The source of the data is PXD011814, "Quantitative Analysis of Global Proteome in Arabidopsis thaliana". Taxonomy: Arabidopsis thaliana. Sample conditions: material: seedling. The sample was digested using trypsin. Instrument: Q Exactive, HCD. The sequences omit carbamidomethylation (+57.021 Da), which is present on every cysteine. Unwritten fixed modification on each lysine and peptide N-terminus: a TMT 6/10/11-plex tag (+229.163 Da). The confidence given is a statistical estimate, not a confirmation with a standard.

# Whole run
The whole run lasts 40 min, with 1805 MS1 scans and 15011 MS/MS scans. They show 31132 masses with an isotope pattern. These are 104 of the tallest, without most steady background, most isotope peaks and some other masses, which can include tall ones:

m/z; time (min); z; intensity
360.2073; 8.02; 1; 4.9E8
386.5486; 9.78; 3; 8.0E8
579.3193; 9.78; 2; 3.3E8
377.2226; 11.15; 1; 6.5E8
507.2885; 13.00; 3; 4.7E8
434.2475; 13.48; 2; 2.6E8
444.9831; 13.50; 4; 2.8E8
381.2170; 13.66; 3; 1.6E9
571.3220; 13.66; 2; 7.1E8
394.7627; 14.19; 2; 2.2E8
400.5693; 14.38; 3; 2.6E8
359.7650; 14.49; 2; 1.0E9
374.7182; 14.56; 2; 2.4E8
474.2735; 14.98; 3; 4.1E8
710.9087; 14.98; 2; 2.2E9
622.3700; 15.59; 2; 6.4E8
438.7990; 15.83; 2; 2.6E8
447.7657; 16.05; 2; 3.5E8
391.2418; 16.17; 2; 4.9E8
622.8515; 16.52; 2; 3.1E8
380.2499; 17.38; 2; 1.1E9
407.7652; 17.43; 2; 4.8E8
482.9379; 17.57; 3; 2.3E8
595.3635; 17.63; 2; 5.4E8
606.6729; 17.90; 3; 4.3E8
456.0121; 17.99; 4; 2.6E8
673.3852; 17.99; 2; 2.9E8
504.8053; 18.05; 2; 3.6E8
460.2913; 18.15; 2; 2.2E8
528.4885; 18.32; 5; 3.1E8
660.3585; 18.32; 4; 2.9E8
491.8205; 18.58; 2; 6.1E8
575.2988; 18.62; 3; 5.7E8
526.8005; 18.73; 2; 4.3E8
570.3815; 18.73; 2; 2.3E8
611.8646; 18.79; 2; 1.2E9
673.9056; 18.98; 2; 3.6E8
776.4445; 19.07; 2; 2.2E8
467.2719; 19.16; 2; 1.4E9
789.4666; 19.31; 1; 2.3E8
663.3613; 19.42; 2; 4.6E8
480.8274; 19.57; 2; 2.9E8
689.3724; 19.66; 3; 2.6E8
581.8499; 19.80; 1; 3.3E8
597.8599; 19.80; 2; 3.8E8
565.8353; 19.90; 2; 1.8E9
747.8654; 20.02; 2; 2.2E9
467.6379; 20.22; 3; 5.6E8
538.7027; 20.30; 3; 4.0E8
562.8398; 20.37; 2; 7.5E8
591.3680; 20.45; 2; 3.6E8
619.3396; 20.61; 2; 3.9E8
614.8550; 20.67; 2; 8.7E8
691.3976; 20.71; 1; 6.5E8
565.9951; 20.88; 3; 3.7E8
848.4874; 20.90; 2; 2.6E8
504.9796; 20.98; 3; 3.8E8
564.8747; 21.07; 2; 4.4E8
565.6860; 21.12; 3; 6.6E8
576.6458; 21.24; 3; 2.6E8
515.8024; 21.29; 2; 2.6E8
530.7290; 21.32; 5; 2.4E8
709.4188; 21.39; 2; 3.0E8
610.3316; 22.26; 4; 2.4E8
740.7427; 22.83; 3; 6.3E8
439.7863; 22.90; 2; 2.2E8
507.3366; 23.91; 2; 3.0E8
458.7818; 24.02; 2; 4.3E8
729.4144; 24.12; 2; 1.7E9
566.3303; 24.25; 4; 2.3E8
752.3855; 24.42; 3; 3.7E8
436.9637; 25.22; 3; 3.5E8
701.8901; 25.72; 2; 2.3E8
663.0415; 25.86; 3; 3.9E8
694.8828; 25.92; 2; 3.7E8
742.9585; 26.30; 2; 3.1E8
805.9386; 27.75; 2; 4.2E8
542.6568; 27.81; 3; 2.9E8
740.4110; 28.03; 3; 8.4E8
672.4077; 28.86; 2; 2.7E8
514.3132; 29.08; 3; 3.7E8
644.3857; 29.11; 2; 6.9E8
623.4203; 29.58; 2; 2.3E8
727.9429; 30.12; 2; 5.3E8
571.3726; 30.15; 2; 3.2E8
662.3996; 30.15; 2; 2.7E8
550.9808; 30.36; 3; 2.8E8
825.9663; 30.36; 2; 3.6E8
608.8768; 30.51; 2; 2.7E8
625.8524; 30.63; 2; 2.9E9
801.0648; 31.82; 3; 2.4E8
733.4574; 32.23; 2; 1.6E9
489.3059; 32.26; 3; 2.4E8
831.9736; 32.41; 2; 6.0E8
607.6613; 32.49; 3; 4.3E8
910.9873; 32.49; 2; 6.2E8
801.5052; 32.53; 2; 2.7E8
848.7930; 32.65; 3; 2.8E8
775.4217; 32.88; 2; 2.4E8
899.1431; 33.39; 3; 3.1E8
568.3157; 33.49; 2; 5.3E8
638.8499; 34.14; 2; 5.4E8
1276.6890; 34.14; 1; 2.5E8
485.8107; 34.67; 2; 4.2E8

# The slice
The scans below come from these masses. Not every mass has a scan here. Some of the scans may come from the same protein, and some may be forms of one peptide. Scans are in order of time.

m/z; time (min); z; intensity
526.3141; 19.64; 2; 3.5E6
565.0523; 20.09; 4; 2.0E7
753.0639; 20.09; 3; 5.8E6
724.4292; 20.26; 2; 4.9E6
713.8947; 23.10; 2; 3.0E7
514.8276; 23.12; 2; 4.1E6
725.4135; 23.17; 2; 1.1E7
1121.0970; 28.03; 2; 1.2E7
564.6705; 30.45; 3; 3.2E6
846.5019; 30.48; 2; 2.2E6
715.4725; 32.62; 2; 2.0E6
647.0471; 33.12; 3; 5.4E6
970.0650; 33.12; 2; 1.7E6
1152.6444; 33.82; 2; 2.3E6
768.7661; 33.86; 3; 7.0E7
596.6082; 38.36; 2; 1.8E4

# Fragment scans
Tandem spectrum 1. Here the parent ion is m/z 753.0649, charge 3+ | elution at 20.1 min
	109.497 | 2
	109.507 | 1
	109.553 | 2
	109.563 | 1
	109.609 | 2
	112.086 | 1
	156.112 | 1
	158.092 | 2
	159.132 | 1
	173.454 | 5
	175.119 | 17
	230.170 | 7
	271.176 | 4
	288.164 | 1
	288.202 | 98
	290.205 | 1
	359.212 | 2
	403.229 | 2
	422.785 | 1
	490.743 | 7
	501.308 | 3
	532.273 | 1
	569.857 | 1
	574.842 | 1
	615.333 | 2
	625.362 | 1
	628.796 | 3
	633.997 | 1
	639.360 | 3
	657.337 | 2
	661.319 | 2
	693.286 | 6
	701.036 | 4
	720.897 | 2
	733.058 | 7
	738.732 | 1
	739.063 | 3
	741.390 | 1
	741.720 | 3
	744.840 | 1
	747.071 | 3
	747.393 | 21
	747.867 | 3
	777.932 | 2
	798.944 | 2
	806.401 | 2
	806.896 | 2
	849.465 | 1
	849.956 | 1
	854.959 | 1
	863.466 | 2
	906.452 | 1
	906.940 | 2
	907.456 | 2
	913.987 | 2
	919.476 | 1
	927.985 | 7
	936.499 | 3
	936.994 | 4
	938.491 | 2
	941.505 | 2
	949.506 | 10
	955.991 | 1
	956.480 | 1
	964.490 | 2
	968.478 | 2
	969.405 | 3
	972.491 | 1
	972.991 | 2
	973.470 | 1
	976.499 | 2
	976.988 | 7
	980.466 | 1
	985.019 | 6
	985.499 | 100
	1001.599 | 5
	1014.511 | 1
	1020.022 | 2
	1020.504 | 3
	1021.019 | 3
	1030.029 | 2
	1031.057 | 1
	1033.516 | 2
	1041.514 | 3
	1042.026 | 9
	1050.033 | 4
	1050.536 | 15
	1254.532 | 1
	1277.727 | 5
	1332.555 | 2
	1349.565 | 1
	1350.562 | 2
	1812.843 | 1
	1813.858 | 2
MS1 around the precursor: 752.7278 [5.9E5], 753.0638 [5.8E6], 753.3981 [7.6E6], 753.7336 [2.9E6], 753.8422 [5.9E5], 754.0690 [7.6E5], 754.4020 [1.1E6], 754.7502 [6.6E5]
Candidate sequences:
1. EKGVEFEYREEDLR (prob. 0.99)
Fragment ions: y1 (175.119), y2 (288.202), y3 (403.229), y4 (532.273), y5 (661.319), y7 (980.466), y7 2+ (490.743), y9 2+ (628.796), b1 (359.212), b5 (1001.599), b5 2+ (501.308), b6 2+ (574.842), b7 (1277.727), b7 2+ (639.360), b8 2+ (720.897), b9 2+ (798.944), b10 2+ (863.466), b11 2+ (927.985), b12 2+ (985.499), b13 2+ (1042.026), y1-NH3 (158.092), y2-NH3 (271.176), b10-NH3 2+ (854.959), b11-NH3 2+ (919.476), b12-H2O 2+ (976.499), b12-NH3 2+ (976.988), b13-NH3 2+ (1033.516), p-H2O 3+ (747.071), p-NH3 3+ (747.393), immonium R-NH3 (112.086), intact tag (230.170)

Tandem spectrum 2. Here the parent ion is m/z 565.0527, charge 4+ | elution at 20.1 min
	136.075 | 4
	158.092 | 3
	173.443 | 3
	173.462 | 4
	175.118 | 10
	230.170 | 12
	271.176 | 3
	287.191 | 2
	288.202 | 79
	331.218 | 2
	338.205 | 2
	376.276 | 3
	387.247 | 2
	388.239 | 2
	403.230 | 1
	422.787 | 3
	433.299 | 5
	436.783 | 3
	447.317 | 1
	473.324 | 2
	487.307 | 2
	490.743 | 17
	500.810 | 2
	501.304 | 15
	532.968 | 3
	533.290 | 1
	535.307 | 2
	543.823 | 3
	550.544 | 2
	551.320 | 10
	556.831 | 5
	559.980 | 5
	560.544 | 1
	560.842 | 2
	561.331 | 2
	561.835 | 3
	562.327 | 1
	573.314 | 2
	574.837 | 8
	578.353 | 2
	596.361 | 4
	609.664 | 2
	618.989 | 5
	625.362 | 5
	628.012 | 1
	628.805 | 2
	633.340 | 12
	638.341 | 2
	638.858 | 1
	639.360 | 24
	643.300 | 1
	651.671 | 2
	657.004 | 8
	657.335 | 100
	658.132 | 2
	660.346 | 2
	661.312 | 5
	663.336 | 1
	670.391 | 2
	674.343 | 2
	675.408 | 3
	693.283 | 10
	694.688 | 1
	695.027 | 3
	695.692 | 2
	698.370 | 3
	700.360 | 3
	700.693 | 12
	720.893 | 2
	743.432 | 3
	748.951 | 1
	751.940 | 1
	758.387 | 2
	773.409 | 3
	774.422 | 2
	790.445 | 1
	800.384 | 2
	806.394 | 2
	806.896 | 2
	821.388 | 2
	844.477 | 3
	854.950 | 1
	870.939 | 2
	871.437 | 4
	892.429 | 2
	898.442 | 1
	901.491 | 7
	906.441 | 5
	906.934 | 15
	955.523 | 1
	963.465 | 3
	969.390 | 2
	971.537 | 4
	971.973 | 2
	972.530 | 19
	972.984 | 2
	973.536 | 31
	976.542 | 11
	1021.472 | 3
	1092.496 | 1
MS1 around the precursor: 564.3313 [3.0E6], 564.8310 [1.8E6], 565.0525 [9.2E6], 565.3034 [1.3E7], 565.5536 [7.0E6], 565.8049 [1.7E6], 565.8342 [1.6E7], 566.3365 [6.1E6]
The same neutral mass as scan 1, at another charge and at about the same time. Recurring here: scan 1's b7 2+, b8 2+, y1, y2, y3, y5, y7 2+ and y9 2+.
Candidate sequences:
1. EKGVEFEYREEDLR (prob. 0.99)
Fragment ions: y1 (175.118), y2 (288.202), y3 (403.230), y5 (661.312), y7 2+ (490.743), y9 2+ (628.805), b3 2+ (387.247), b4 2+ (436.783), b5 2+ (501.304), b6 2+ (574.837), b7 2+ (639.360), b8 2+ (720.893), b9 3+ (532.968), b11 3+ (618.989), b12 3+ (657.335), b13 3+ (695.027), y1-NH3 (158.092), y2-NH3 (271.176), y5-H2O (643.300), y6-NH3 (800.384), y8-NH3 (1092.496), b10-NH3 2+ (854.950), a1 (331.218), p-H2O 4+ (560.544), immonium Y (136.075), intact tag (230.170)

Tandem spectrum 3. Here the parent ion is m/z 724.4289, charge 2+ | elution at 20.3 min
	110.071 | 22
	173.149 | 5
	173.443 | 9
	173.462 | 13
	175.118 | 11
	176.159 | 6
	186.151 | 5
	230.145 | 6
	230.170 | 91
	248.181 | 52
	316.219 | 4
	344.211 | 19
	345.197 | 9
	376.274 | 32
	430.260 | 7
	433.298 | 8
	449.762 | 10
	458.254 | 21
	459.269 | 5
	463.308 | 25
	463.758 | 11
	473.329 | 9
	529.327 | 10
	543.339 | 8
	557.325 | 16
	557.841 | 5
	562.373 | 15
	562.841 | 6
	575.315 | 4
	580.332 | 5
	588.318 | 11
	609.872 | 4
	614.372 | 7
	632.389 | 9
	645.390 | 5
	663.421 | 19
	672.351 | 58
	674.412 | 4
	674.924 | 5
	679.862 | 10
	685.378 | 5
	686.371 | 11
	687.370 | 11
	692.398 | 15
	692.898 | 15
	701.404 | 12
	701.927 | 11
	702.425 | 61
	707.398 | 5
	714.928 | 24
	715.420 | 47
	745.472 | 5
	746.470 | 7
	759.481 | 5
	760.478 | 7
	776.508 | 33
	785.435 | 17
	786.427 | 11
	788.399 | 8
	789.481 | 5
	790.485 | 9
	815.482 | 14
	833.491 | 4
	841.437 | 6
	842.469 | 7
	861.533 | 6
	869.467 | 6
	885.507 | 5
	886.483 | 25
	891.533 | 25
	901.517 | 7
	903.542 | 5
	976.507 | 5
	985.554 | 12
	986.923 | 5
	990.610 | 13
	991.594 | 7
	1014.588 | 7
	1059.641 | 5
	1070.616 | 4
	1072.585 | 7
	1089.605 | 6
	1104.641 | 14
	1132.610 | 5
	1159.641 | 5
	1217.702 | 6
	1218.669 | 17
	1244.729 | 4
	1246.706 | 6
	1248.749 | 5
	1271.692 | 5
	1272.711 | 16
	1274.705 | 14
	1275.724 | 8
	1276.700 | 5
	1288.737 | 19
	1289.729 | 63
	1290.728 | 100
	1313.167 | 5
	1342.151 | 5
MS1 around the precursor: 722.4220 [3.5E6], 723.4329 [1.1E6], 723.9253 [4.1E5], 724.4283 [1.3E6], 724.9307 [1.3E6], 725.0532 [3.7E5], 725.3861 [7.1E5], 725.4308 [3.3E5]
Candidate sequences:
1. NNVDLTVSK (prob. 0.99)
Fragment ions: y1 (376.274), y2 (463.308), y3 (562.373), y4 (663.421), y5 (776.508), y6 (891.533), y7 (990.610), y8 (1104.641), b1 (344.211), b2 (458.254), b3 (557.325), b4 (672.351), b5 (785.435), b6 (886.483), b7 (985.554), b8 (1072.585), y5-NH3 (759.481), b6-NH3 (869.467), a1 (316.219), a2 (430.260), a3 (529.327), p-H2O 2+ (715.420), intact tag (230.170)

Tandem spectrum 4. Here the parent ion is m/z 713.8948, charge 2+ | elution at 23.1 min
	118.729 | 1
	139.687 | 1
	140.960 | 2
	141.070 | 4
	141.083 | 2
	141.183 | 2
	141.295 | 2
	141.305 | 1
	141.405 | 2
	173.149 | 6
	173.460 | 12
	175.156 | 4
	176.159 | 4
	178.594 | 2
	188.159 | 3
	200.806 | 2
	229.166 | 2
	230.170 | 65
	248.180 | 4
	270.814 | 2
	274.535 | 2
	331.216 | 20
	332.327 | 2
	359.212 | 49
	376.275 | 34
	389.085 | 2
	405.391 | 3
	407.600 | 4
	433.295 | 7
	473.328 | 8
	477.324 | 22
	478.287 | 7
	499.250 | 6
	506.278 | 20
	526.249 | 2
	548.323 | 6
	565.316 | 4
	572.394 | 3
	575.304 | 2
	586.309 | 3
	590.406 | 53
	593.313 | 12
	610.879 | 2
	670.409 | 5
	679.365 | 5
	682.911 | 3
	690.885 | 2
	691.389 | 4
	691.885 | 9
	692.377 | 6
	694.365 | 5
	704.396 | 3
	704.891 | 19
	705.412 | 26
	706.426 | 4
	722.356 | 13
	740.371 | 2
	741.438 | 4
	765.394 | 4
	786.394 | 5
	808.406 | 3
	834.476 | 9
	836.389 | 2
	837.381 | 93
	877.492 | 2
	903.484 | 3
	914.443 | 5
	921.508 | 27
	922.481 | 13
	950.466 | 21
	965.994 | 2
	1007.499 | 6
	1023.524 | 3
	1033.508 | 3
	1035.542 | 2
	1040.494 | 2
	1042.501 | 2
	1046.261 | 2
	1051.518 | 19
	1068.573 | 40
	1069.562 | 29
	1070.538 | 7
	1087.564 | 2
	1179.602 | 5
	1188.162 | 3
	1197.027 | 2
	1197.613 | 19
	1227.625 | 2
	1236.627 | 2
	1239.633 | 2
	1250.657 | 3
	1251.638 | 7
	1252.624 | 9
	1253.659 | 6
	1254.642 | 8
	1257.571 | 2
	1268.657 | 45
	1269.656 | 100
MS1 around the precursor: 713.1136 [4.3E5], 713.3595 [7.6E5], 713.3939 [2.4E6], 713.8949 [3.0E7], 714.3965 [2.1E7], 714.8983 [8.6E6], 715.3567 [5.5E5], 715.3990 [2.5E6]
Candidate sequences:
1. EFSEDLTK (prob. 0.99)
Fragment ions: y1 (376.275), y2 (477.324), y3 (590.406), y5 (834.476), y6 (921.508), y7 (1068.573), b1 (359.212), b2 (506.278), b3 (593.313), b4 (722.356), b5 (837.381), b6 (950.466), b7 (1051.518), y3-H2O (572.394), b3-H2O (575.304), b7-H2O (1033.508), a1 (331.216), a2 (478.287), a3 (565.316), a4 (694.365), a7 (1023.524), p-H2O 2+ (704.891), intact tag (230.170)

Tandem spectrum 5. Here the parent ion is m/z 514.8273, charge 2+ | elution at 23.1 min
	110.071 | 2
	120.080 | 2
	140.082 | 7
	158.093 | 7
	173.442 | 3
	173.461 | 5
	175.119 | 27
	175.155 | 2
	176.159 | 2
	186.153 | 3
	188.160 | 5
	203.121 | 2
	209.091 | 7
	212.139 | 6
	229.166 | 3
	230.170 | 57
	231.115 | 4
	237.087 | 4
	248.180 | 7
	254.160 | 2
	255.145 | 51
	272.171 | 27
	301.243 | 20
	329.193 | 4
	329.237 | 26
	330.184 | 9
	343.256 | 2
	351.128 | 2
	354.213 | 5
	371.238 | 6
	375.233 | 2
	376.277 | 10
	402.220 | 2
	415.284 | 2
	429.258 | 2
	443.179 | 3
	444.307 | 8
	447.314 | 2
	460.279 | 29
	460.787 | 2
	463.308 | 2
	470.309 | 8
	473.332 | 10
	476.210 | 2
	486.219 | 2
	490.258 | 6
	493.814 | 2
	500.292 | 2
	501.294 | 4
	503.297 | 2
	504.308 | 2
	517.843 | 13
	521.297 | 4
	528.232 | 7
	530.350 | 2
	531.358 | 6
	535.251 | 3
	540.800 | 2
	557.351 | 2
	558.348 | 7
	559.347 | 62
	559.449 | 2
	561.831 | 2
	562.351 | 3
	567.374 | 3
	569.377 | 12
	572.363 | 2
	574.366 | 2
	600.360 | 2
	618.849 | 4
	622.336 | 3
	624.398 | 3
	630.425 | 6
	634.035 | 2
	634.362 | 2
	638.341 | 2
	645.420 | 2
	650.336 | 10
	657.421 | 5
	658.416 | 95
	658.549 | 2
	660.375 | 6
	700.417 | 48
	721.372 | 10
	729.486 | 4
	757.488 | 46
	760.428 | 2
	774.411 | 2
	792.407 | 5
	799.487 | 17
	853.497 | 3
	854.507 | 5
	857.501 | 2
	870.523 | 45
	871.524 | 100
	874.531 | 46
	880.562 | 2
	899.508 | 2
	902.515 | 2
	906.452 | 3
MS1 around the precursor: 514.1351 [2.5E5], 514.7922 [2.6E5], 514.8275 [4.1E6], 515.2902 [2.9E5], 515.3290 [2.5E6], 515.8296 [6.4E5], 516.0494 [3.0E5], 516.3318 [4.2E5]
Candidate sequences:
1. VMVVVPR (prob. 0.99)
Fragment ions: y1 (175.119), y2 (272.171), y3 (371.238), y4 (470.309), y5 (569.377), y6 (700.417), b1 (329.237), b2 (460.279), b3 (559.347), b4 (658.416), b5 (757.488), y1-NH3 (158.093), y2-H2O (254.160), y2-NH3 (255.145), y3-NH3 (354.213), a1 (301.243), a3 (531.358), a4 (630.425), a5 (729.486), internal MV-CO (203.121), internal MV (231.115), internal MVV (330.184), intact tag (230.170)

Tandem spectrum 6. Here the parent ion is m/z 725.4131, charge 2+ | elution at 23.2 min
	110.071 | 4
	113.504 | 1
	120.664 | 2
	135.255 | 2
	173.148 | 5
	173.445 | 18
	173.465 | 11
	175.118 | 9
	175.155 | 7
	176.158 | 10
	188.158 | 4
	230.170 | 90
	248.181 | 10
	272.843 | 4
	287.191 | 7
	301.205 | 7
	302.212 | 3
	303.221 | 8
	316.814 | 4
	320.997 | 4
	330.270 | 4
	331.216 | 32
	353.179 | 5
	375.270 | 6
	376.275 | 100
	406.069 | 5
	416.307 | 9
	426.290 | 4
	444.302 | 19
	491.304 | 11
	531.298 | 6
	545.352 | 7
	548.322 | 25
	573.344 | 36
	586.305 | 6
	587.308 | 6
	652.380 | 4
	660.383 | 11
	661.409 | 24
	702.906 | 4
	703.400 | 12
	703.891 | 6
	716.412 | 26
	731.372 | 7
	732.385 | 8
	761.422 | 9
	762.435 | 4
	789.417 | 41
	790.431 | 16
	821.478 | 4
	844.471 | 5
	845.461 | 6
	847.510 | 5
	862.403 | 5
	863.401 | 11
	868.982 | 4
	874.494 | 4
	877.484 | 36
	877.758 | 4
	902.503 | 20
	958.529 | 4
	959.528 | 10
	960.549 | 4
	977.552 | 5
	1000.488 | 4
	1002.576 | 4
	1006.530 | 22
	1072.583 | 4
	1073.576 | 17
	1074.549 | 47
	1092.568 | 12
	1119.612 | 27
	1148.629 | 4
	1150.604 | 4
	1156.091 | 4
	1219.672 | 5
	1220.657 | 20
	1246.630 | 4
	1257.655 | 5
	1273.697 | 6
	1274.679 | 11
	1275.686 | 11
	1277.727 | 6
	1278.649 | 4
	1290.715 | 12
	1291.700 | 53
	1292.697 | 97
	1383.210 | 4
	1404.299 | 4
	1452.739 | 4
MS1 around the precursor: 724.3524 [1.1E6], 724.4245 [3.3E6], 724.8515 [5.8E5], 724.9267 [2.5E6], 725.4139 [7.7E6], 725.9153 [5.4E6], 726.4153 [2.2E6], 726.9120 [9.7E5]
Candidate sequences:
1. TLESELGDK (prob. 0.99)
Fragment ions: y1 (376.275), y2 (491.304), y3 (548.322), y4 (661.409), y6 (877.484), y7 (1006.530), y8 (1119.612), b1 (331.216), b2 (444.302), b3 (573.344), b4 (660.383), b5 (789.417), b6 (902.503), b7 (959.528), b8 (1074.549), y3-NH3 (531.298), b2-H2O (426.290), a1 (303.221), a2 (416.307), a3 (545.352), a5 (761.422), p-H2O 2+ (716.412), intact tag (230.170)

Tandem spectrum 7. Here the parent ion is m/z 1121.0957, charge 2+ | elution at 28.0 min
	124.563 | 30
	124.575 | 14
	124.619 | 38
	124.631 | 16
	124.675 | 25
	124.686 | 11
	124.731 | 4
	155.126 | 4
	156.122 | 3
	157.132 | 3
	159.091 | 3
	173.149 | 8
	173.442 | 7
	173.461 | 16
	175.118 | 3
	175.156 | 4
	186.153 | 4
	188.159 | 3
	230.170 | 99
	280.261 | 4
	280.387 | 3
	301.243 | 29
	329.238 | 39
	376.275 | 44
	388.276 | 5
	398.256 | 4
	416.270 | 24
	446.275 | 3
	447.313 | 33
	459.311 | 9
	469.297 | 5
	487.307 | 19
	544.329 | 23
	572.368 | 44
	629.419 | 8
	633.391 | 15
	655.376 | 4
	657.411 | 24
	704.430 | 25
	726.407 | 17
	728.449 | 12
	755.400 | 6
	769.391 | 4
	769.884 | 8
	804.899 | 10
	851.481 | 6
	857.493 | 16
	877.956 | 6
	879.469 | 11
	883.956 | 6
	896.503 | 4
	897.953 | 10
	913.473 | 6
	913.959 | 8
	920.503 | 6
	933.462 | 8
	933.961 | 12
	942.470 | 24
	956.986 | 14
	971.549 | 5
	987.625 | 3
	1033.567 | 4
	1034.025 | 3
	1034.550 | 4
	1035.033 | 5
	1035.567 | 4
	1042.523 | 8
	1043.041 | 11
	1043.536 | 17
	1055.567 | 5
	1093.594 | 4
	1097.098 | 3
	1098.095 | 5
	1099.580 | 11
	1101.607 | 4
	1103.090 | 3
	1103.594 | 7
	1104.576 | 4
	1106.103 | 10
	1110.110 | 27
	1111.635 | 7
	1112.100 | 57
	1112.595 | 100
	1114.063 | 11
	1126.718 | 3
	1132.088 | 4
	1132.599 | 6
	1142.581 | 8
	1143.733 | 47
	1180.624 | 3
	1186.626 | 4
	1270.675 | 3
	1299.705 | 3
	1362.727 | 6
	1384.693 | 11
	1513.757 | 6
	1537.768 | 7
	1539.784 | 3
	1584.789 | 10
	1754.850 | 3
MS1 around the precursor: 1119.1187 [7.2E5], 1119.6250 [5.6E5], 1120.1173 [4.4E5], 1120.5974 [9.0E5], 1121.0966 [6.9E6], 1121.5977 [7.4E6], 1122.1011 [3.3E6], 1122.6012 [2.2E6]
Candidate sequences: not identified

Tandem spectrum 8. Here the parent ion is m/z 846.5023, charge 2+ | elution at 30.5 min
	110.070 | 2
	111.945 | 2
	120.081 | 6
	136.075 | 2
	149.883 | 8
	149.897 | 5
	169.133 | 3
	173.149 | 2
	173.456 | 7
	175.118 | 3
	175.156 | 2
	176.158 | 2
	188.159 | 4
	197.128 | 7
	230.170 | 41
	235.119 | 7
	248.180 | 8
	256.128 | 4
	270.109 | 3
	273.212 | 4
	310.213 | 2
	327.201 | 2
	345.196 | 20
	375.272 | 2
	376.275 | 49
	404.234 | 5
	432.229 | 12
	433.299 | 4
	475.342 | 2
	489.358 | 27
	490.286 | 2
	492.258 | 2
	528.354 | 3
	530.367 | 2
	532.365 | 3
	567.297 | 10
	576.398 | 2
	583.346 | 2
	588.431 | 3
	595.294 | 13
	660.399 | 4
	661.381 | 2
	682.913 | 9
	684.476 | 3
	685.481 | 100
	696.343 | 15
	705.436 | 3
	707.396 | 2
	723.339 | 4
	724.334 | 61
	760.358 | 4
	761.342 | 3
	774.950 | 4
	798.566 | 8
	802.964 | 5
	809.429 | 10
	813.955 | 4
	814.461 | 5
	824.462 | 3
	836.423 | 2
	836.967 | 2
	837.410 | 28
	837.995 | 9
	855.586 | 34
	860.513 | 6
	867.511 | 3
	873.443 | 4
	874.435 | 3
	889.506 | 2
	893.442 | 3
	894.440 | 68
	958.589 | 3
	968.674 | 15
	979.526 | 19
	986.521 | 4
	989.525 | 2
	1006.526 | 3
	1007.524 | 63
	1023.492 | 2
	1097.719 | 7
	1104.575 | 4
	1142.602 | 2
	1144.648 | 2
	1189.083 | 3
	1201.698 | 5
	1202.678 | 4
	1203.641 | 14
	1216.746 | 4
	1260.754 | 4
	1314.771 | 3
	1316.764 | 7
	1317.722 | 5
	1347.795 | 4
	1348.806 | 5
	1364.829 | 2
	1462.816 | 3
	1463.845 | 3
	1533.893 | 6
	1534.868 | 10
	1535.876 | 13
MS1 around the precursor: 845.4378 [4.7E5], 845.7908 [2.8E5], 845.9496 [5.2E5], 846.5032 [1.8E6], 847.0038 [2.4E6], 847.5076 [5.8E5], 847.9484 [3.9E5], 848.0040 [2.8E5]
Candidate sequences:
1. DSYEIGLPVIK (prob. 0.99)
Fragment ions: y1 (376.275), y2 (489.358), y3 (588.431), y4 (685.481), y5 (798.566), y6 (855.586), y7 (968.674), y8 (1097.719), y10 (1347.795), b1 (345.196), b2 (432.229), b3 (595.294), b4 (724.334), b5 (837.410), b6 (894.440), b7 (1007.524), b8 (1104.575), b9 (1203.641), b7-H2O (989.525), a2 (404.234), a3 (567.297), a4 (696.343), a5 (809.429), a7 (979.526), p-NH3 2+ (837.995), internal PV-CO (169.133), internal PV (197.128), internal LPV (310.213), immonium Y (136.075), intact tag (230.170), y10 iso1 (1348.806)

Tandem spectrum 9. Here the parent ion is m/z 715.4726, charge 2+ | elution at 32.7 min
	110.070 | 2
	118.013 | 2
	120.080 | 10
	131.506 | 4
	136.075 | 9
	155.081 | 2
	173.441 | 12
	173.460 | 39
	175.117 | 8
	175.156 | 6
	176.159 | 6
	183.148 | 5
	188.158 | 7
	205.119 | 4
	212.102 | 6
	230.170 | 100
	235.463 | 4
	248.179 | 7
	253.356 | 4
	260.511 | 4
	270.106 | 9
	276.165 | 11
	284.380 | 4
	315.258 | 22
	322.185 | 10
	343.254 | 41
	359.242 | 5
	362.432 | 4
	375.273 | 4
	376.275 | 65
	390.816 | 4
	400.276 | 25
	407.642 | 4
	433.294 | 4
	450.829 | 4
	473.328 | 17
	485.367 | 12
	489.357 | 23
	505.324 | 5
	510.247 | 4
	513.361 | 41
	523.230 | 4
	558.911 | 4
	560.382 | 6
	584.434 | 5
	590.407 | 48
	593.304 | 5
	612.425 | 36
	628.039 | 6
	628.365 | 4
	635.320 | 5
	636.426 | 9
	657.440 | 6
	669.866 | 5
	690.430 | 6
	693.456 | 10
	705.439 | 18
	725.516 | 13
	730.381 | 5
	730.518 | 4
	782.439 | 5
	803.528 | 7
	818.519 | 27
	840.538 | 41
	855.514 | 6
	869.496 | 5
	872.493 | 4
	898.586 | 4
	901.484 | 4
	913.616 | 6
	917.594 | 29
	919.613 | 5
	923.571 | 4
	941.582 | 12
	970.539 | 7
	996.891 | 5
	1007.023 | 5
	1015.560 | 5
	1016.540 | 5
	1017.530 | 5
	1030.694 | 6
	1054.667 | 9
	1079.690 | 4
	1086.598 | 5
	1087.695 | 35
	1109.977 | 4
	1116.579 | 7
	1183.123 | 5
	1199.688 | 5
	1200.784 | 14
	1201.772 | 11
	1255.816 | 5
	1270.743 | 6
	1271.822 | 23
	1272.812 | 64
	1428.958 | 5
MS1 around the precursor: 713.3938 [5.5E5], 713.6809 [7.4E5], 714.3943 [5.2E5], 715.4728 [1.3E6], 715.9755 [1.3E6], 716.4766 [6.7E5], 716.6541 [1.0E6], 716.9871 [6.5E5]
Candidate sequences:
1. LGIVIDTIK (prob. 0.99)
Fragment ions: y1 (376.275), y2 (489.357), y3 (590.407), y4 (705.439), y5 (818.519), y6 (917.594), y8 (1087.695), b1 (343.254), b2 (400.276), b3 (513.361), b4 (612.425), b5 (725.516), b6 (840.538), b7 (941.582), b8 (1054.667), y1-NH3 (359.242), b7-H2O (923.571), a1 (315.258), a3 (485.367), a4 (584.434), intact tag (230.170)

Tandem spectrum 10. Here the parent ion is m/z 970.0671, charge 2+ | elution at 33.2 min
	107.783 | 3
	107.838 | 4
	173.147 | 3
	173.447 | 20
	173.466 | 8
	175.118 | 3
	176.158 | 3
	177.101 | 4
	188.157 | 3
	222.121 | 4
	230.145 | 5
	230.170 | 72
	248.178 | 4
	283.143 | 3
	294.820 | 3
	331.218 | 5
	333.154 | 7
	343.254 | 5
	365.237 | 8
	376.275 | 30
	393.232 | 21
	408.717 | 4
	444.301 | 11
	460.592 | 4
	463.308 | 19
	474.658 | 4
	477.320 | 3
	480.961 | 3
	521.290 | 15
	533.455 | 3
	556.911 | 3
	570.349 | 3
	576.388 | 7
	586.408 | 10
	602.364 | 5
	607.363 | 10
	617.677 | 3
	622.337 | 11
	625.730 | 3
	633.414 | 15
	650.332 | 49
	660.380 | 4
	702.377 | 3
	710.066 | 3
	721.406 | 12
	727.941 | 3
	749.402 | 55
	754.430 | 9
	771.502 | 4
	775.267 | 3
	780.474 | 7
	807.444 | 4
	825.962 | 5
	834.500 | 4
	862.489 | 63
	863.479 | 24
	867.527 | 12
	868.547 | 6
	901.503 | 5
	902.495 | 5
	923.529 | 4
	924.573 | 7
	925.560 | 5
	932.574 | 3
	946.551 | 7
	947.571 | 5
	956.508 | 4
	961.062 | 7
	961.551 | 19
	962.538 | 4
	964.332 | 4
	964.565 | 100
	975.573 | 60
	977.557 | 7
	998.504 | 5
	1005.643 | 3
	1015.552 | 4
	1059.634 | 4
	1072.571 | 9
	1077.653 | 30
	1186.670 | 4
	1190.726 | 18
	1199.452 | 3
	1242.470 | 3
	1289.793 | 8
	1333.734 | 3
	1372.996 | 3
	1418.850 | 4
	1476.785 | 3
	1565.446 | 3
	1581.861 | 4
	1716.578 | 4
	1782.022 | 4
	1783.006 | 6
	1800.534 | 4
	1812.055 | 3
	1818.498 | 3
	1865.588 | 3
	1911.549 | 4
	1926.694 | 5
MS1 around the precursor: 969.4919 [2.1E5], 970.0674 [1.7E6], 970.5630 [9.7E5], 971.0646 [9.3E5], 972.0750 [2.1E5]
Candidate sequences:
1. YQEVILPSFGLSK (prob. 0.99)
Fragment ions: y1 (376.275), y2 (463.308), y3 (576.388), y4 (633.414), y5 (780.474), y6 (867.527), y7 (964.565), y8 (1077.653), y9 (1190.726), y10 (1289.793), y11 (1418.850), b1 (393.232), b2 (521.290), b3 (650.332), b4 (749.402), b5 (862.489), b6 (975.573), y7-H2O (946.551), y8-H2O (1059.634), a1 (365.237), a3 (622.337), a4 (721.406), a6 (947.571), p-H2O 2+ (961.062), p-NH3 2+ (961.551), intact tag (230.170)

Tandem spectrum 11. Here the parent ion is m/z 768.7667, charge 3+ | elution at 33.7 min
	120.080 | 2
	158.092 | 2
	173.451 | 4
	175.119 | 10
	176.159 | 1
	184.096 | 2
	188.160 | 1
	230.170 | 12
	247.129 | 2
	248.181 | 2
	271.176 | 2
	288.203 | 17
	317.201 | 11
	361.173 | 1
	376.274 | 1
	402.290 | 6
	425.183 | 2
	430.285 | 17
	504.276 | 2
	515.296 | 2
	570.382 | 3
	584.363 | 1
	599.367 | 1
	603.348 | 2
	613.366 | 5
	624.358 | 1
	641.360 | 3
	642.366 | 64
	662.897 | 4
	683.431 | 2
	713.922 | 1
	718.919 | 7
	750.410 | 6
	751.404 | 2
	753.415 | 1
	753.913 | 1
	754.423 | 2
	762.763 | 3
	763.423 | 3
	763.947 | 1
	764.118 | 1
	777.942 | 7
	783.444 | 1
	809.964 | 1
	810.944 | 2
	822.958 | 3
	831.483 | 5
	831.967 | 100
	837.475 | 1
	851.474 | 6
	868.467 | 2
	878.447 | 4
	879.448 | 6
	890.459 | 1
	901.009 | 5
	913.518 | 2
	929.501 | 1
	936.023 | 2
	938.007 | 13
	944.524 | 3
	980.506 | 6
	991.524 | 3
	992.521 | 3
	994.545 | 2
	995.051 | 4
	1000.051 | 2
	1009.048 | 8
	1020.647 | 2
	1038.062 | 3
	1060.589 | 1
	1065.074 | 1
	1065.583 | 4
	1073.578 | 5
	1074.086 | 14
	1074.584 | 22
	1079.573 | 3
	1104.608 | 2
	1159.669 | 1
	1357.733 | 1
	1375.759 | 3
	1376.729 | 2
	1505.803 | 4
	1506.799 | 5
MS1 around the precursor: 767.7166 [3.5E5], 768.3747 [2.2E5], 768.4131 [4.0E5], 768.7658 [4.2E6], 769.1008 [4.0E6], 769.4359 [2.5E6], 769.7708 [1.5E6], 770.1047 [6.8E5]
Candidate sequences:
1. SLPDPEKVTEFVSELR (prob. 0.99)
Fragment ions: y1 (175.119), y2 (288.203), y4 (504.276), y5 (603.348), y6 (750.410), y7 (879.448), y8 (980.506), y9 (1079.573), y10 2+ (718.919), y11 2+ (783.444), y12 2+ (831.967), y14 2+ (938.007), y15 2+ (994.545), b1 (317.201), b2 (430.285), b4 (642.366), b6 (868.467), b7 2+ (613.366), b8 2+ (662.897), b10 2+ (777.942), b11 2+ (851.474), b12 2+ (901.009), b13 2+ (944.524), b14 2+ (1009.048), b15 2+ (1065.583), y1-NH3 (158.092), y2-NH3 (271.176), y12-H2O 2+ (822.958), y14-NH3 2+ (929.501), b4-H2O (624.358), b13-NH3 2+ (936.023), b14-H2O 2+ (1000.051), a2 (402.290), p-H2O 3+ (762.763), internal PEK (584.363), internal PEKV (683.431), internal PEKVTE (913.518), immonium F (120.080), intact tag (230.170), y15 2+ iso1 (995.051)

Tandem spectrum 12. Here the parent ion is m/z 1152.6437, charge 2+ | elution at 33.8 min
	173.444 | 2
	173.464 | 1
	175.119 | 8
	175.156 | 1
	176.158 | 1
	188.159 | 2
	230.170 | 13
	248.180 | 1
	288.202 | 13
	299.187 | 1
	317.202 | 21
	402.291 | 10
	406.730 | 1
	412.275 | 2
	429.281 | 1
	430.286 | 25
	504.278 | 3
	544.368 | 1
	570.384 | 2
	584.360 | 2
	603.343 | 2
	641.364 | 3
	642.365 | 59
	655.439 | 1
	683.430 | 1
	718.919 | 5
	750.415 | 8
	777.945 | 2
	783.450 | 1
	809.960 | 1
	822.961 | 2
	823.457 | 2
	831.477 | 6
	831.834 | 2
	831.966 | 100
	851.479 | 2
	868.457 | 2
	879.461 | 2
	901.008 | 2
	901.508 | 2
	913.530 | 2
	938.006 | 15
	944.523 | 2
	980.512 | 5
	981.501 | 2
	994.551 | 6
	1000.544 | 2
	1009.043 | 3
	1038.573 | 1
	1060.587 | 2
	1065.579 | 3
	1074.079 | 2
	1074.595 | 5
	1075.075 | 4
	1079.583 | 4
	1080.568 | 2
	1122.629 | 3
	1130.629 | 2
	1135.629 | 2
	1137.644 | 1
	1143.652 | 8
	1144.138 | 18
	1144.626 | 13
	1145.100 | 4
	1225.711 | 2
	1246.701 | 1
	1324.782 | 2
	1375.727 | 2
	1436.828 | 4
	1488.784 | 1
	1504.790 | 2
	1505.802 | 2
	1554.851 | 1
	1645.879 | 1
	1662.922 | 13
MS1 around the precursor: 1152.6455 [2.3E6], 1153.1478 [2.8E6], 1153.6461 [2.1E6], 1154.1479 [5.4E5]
The same neutral mass as scan 11, at another charge and at about the same time. Shared peaks include scan 11's y7, y8, y9, y10 2+, y11 2+, y12 2+, y14 2+ and y15 2+.
Candidate sequences:
1. SLPDPEKVTEFVSELR (prob. 0.99)
Fragment ions: y1 (175.119), y2 (288.202), y4 (504.278), y5 (603.343), y6 (750.415), y7 (879.461), y8 (980.512), y9 (1079.583), y10 (1436.828), y10 2+ (718.919), y11 2+ (783.450), y12 (1662.922), y12 2+ (831.966), y14 2+ (938.006), y15 2+ (994.551), b1 (317.202), b2 (430.286), b4 (642.365), b6 (868.457), b7 (1225.711), b8 (1324.782), b10 (1554.851), b10 2+ (777.945), b11 2+ (851.479), b12 2+ (901.008), b13 2+ (944.523), b14 2+ (1009.043), b15 2+ (1065.579), y12-NH3 (1645.879), y12-H2O 2+ (822.961), y12-NH3 2+ (823.457), b2-H2O (412.275), b14-NH3 2+ (1000.544), a2 (402.291), p-H2O 2+ (1143.652), p-NH3 2+ (1144.138), internal PEK (584.360), internal PEKV (683.430), intact tag (230.170), b12 2+ iso1 (901.508)

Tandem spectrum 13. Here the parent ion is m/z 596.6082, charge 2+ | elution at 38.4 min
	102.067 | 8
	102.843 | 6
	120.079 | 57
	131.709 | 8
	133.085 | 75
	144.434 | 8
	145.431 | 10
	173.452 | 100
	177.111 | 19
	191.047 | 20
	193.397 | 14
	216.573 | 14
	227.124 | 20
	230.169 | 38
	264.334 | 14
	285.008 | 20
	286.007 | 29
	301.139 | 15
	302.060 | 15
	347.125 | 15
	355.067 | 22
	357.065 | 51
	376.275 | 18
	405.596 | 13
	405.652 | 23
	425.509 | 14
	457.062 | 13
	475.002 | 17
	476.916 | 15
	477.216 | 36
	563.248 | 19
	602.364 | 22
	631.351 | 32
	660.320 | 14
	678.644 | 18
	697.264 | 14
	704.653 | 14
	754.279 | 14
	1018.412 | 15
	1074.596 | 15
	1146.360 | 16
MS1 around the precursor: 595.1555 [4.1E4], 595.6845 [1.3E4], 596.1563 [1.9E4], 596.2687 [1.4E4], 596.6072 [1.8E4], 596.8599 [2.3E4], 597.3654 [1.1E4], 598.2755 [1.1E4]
Candidate sequences: no reliable match

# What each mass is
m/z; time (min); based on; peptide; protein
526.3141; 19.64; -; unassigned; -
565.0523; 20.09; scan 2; EKGVEFEYREEDLR; GSTU19
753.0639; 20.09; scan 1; EKGVEFEYREEDLR; GSTU19
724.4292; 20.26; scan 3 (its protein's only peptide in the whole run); NNVDLTVSK; beta-galactosidase (A0A7G2EWN3) (rests on one peptide)
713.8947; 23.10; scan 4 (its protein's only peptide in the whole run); EFSEDLTK; LACS9 (rests on one peptide)
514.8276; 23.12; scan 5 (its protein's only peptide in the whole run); VMVVVPR; SS2 (rests on one peptide)
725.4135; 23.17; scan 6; TLESELGDK; GSTU19 (or a close relative)
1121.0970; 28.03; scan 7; unassigned; -
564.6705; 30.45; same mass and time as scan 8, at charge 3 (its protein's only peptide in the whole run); DSYEIGLPVIK; At4g26220 (rests on one peptide)
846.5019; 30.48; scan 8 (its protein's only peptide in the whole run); DSYEIGLPVIK; At4g26220 (rests on one peptide)
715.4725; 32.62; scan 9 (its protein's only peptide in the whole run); LGIVIDTIK; Ribosomal L18p/L5e family protein (A0A5S9XEB4) (rests on one peptide)
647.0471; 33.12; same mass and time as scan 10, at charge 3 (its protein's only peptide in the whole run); YQEVILPSFGLSK; hypothetical protein (A0A178UJ81) (rests on one peptide)
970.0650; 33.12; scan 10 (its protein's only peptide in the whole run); YQEVILPSFGLSK; hypothetical protein (A0A178UJ81) (rests on one peptide)
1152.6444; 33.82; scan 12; SLPDPEKVTEFVSELR; GSTU19
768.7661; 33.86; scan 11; SLPDPEKVTEFVSELR; GSTU19
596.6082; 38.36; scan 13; unassigned; -

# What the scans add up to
- Scans 1, 2, 6, 11 and 12: 3 peptides of Glutathione S-transferase U19 (GSTU19, Q9ZRW8). These scans cover residues 25-38, 134-142 and 198-213 of its 219 residues. 1 of the peptides could also come from a close relative.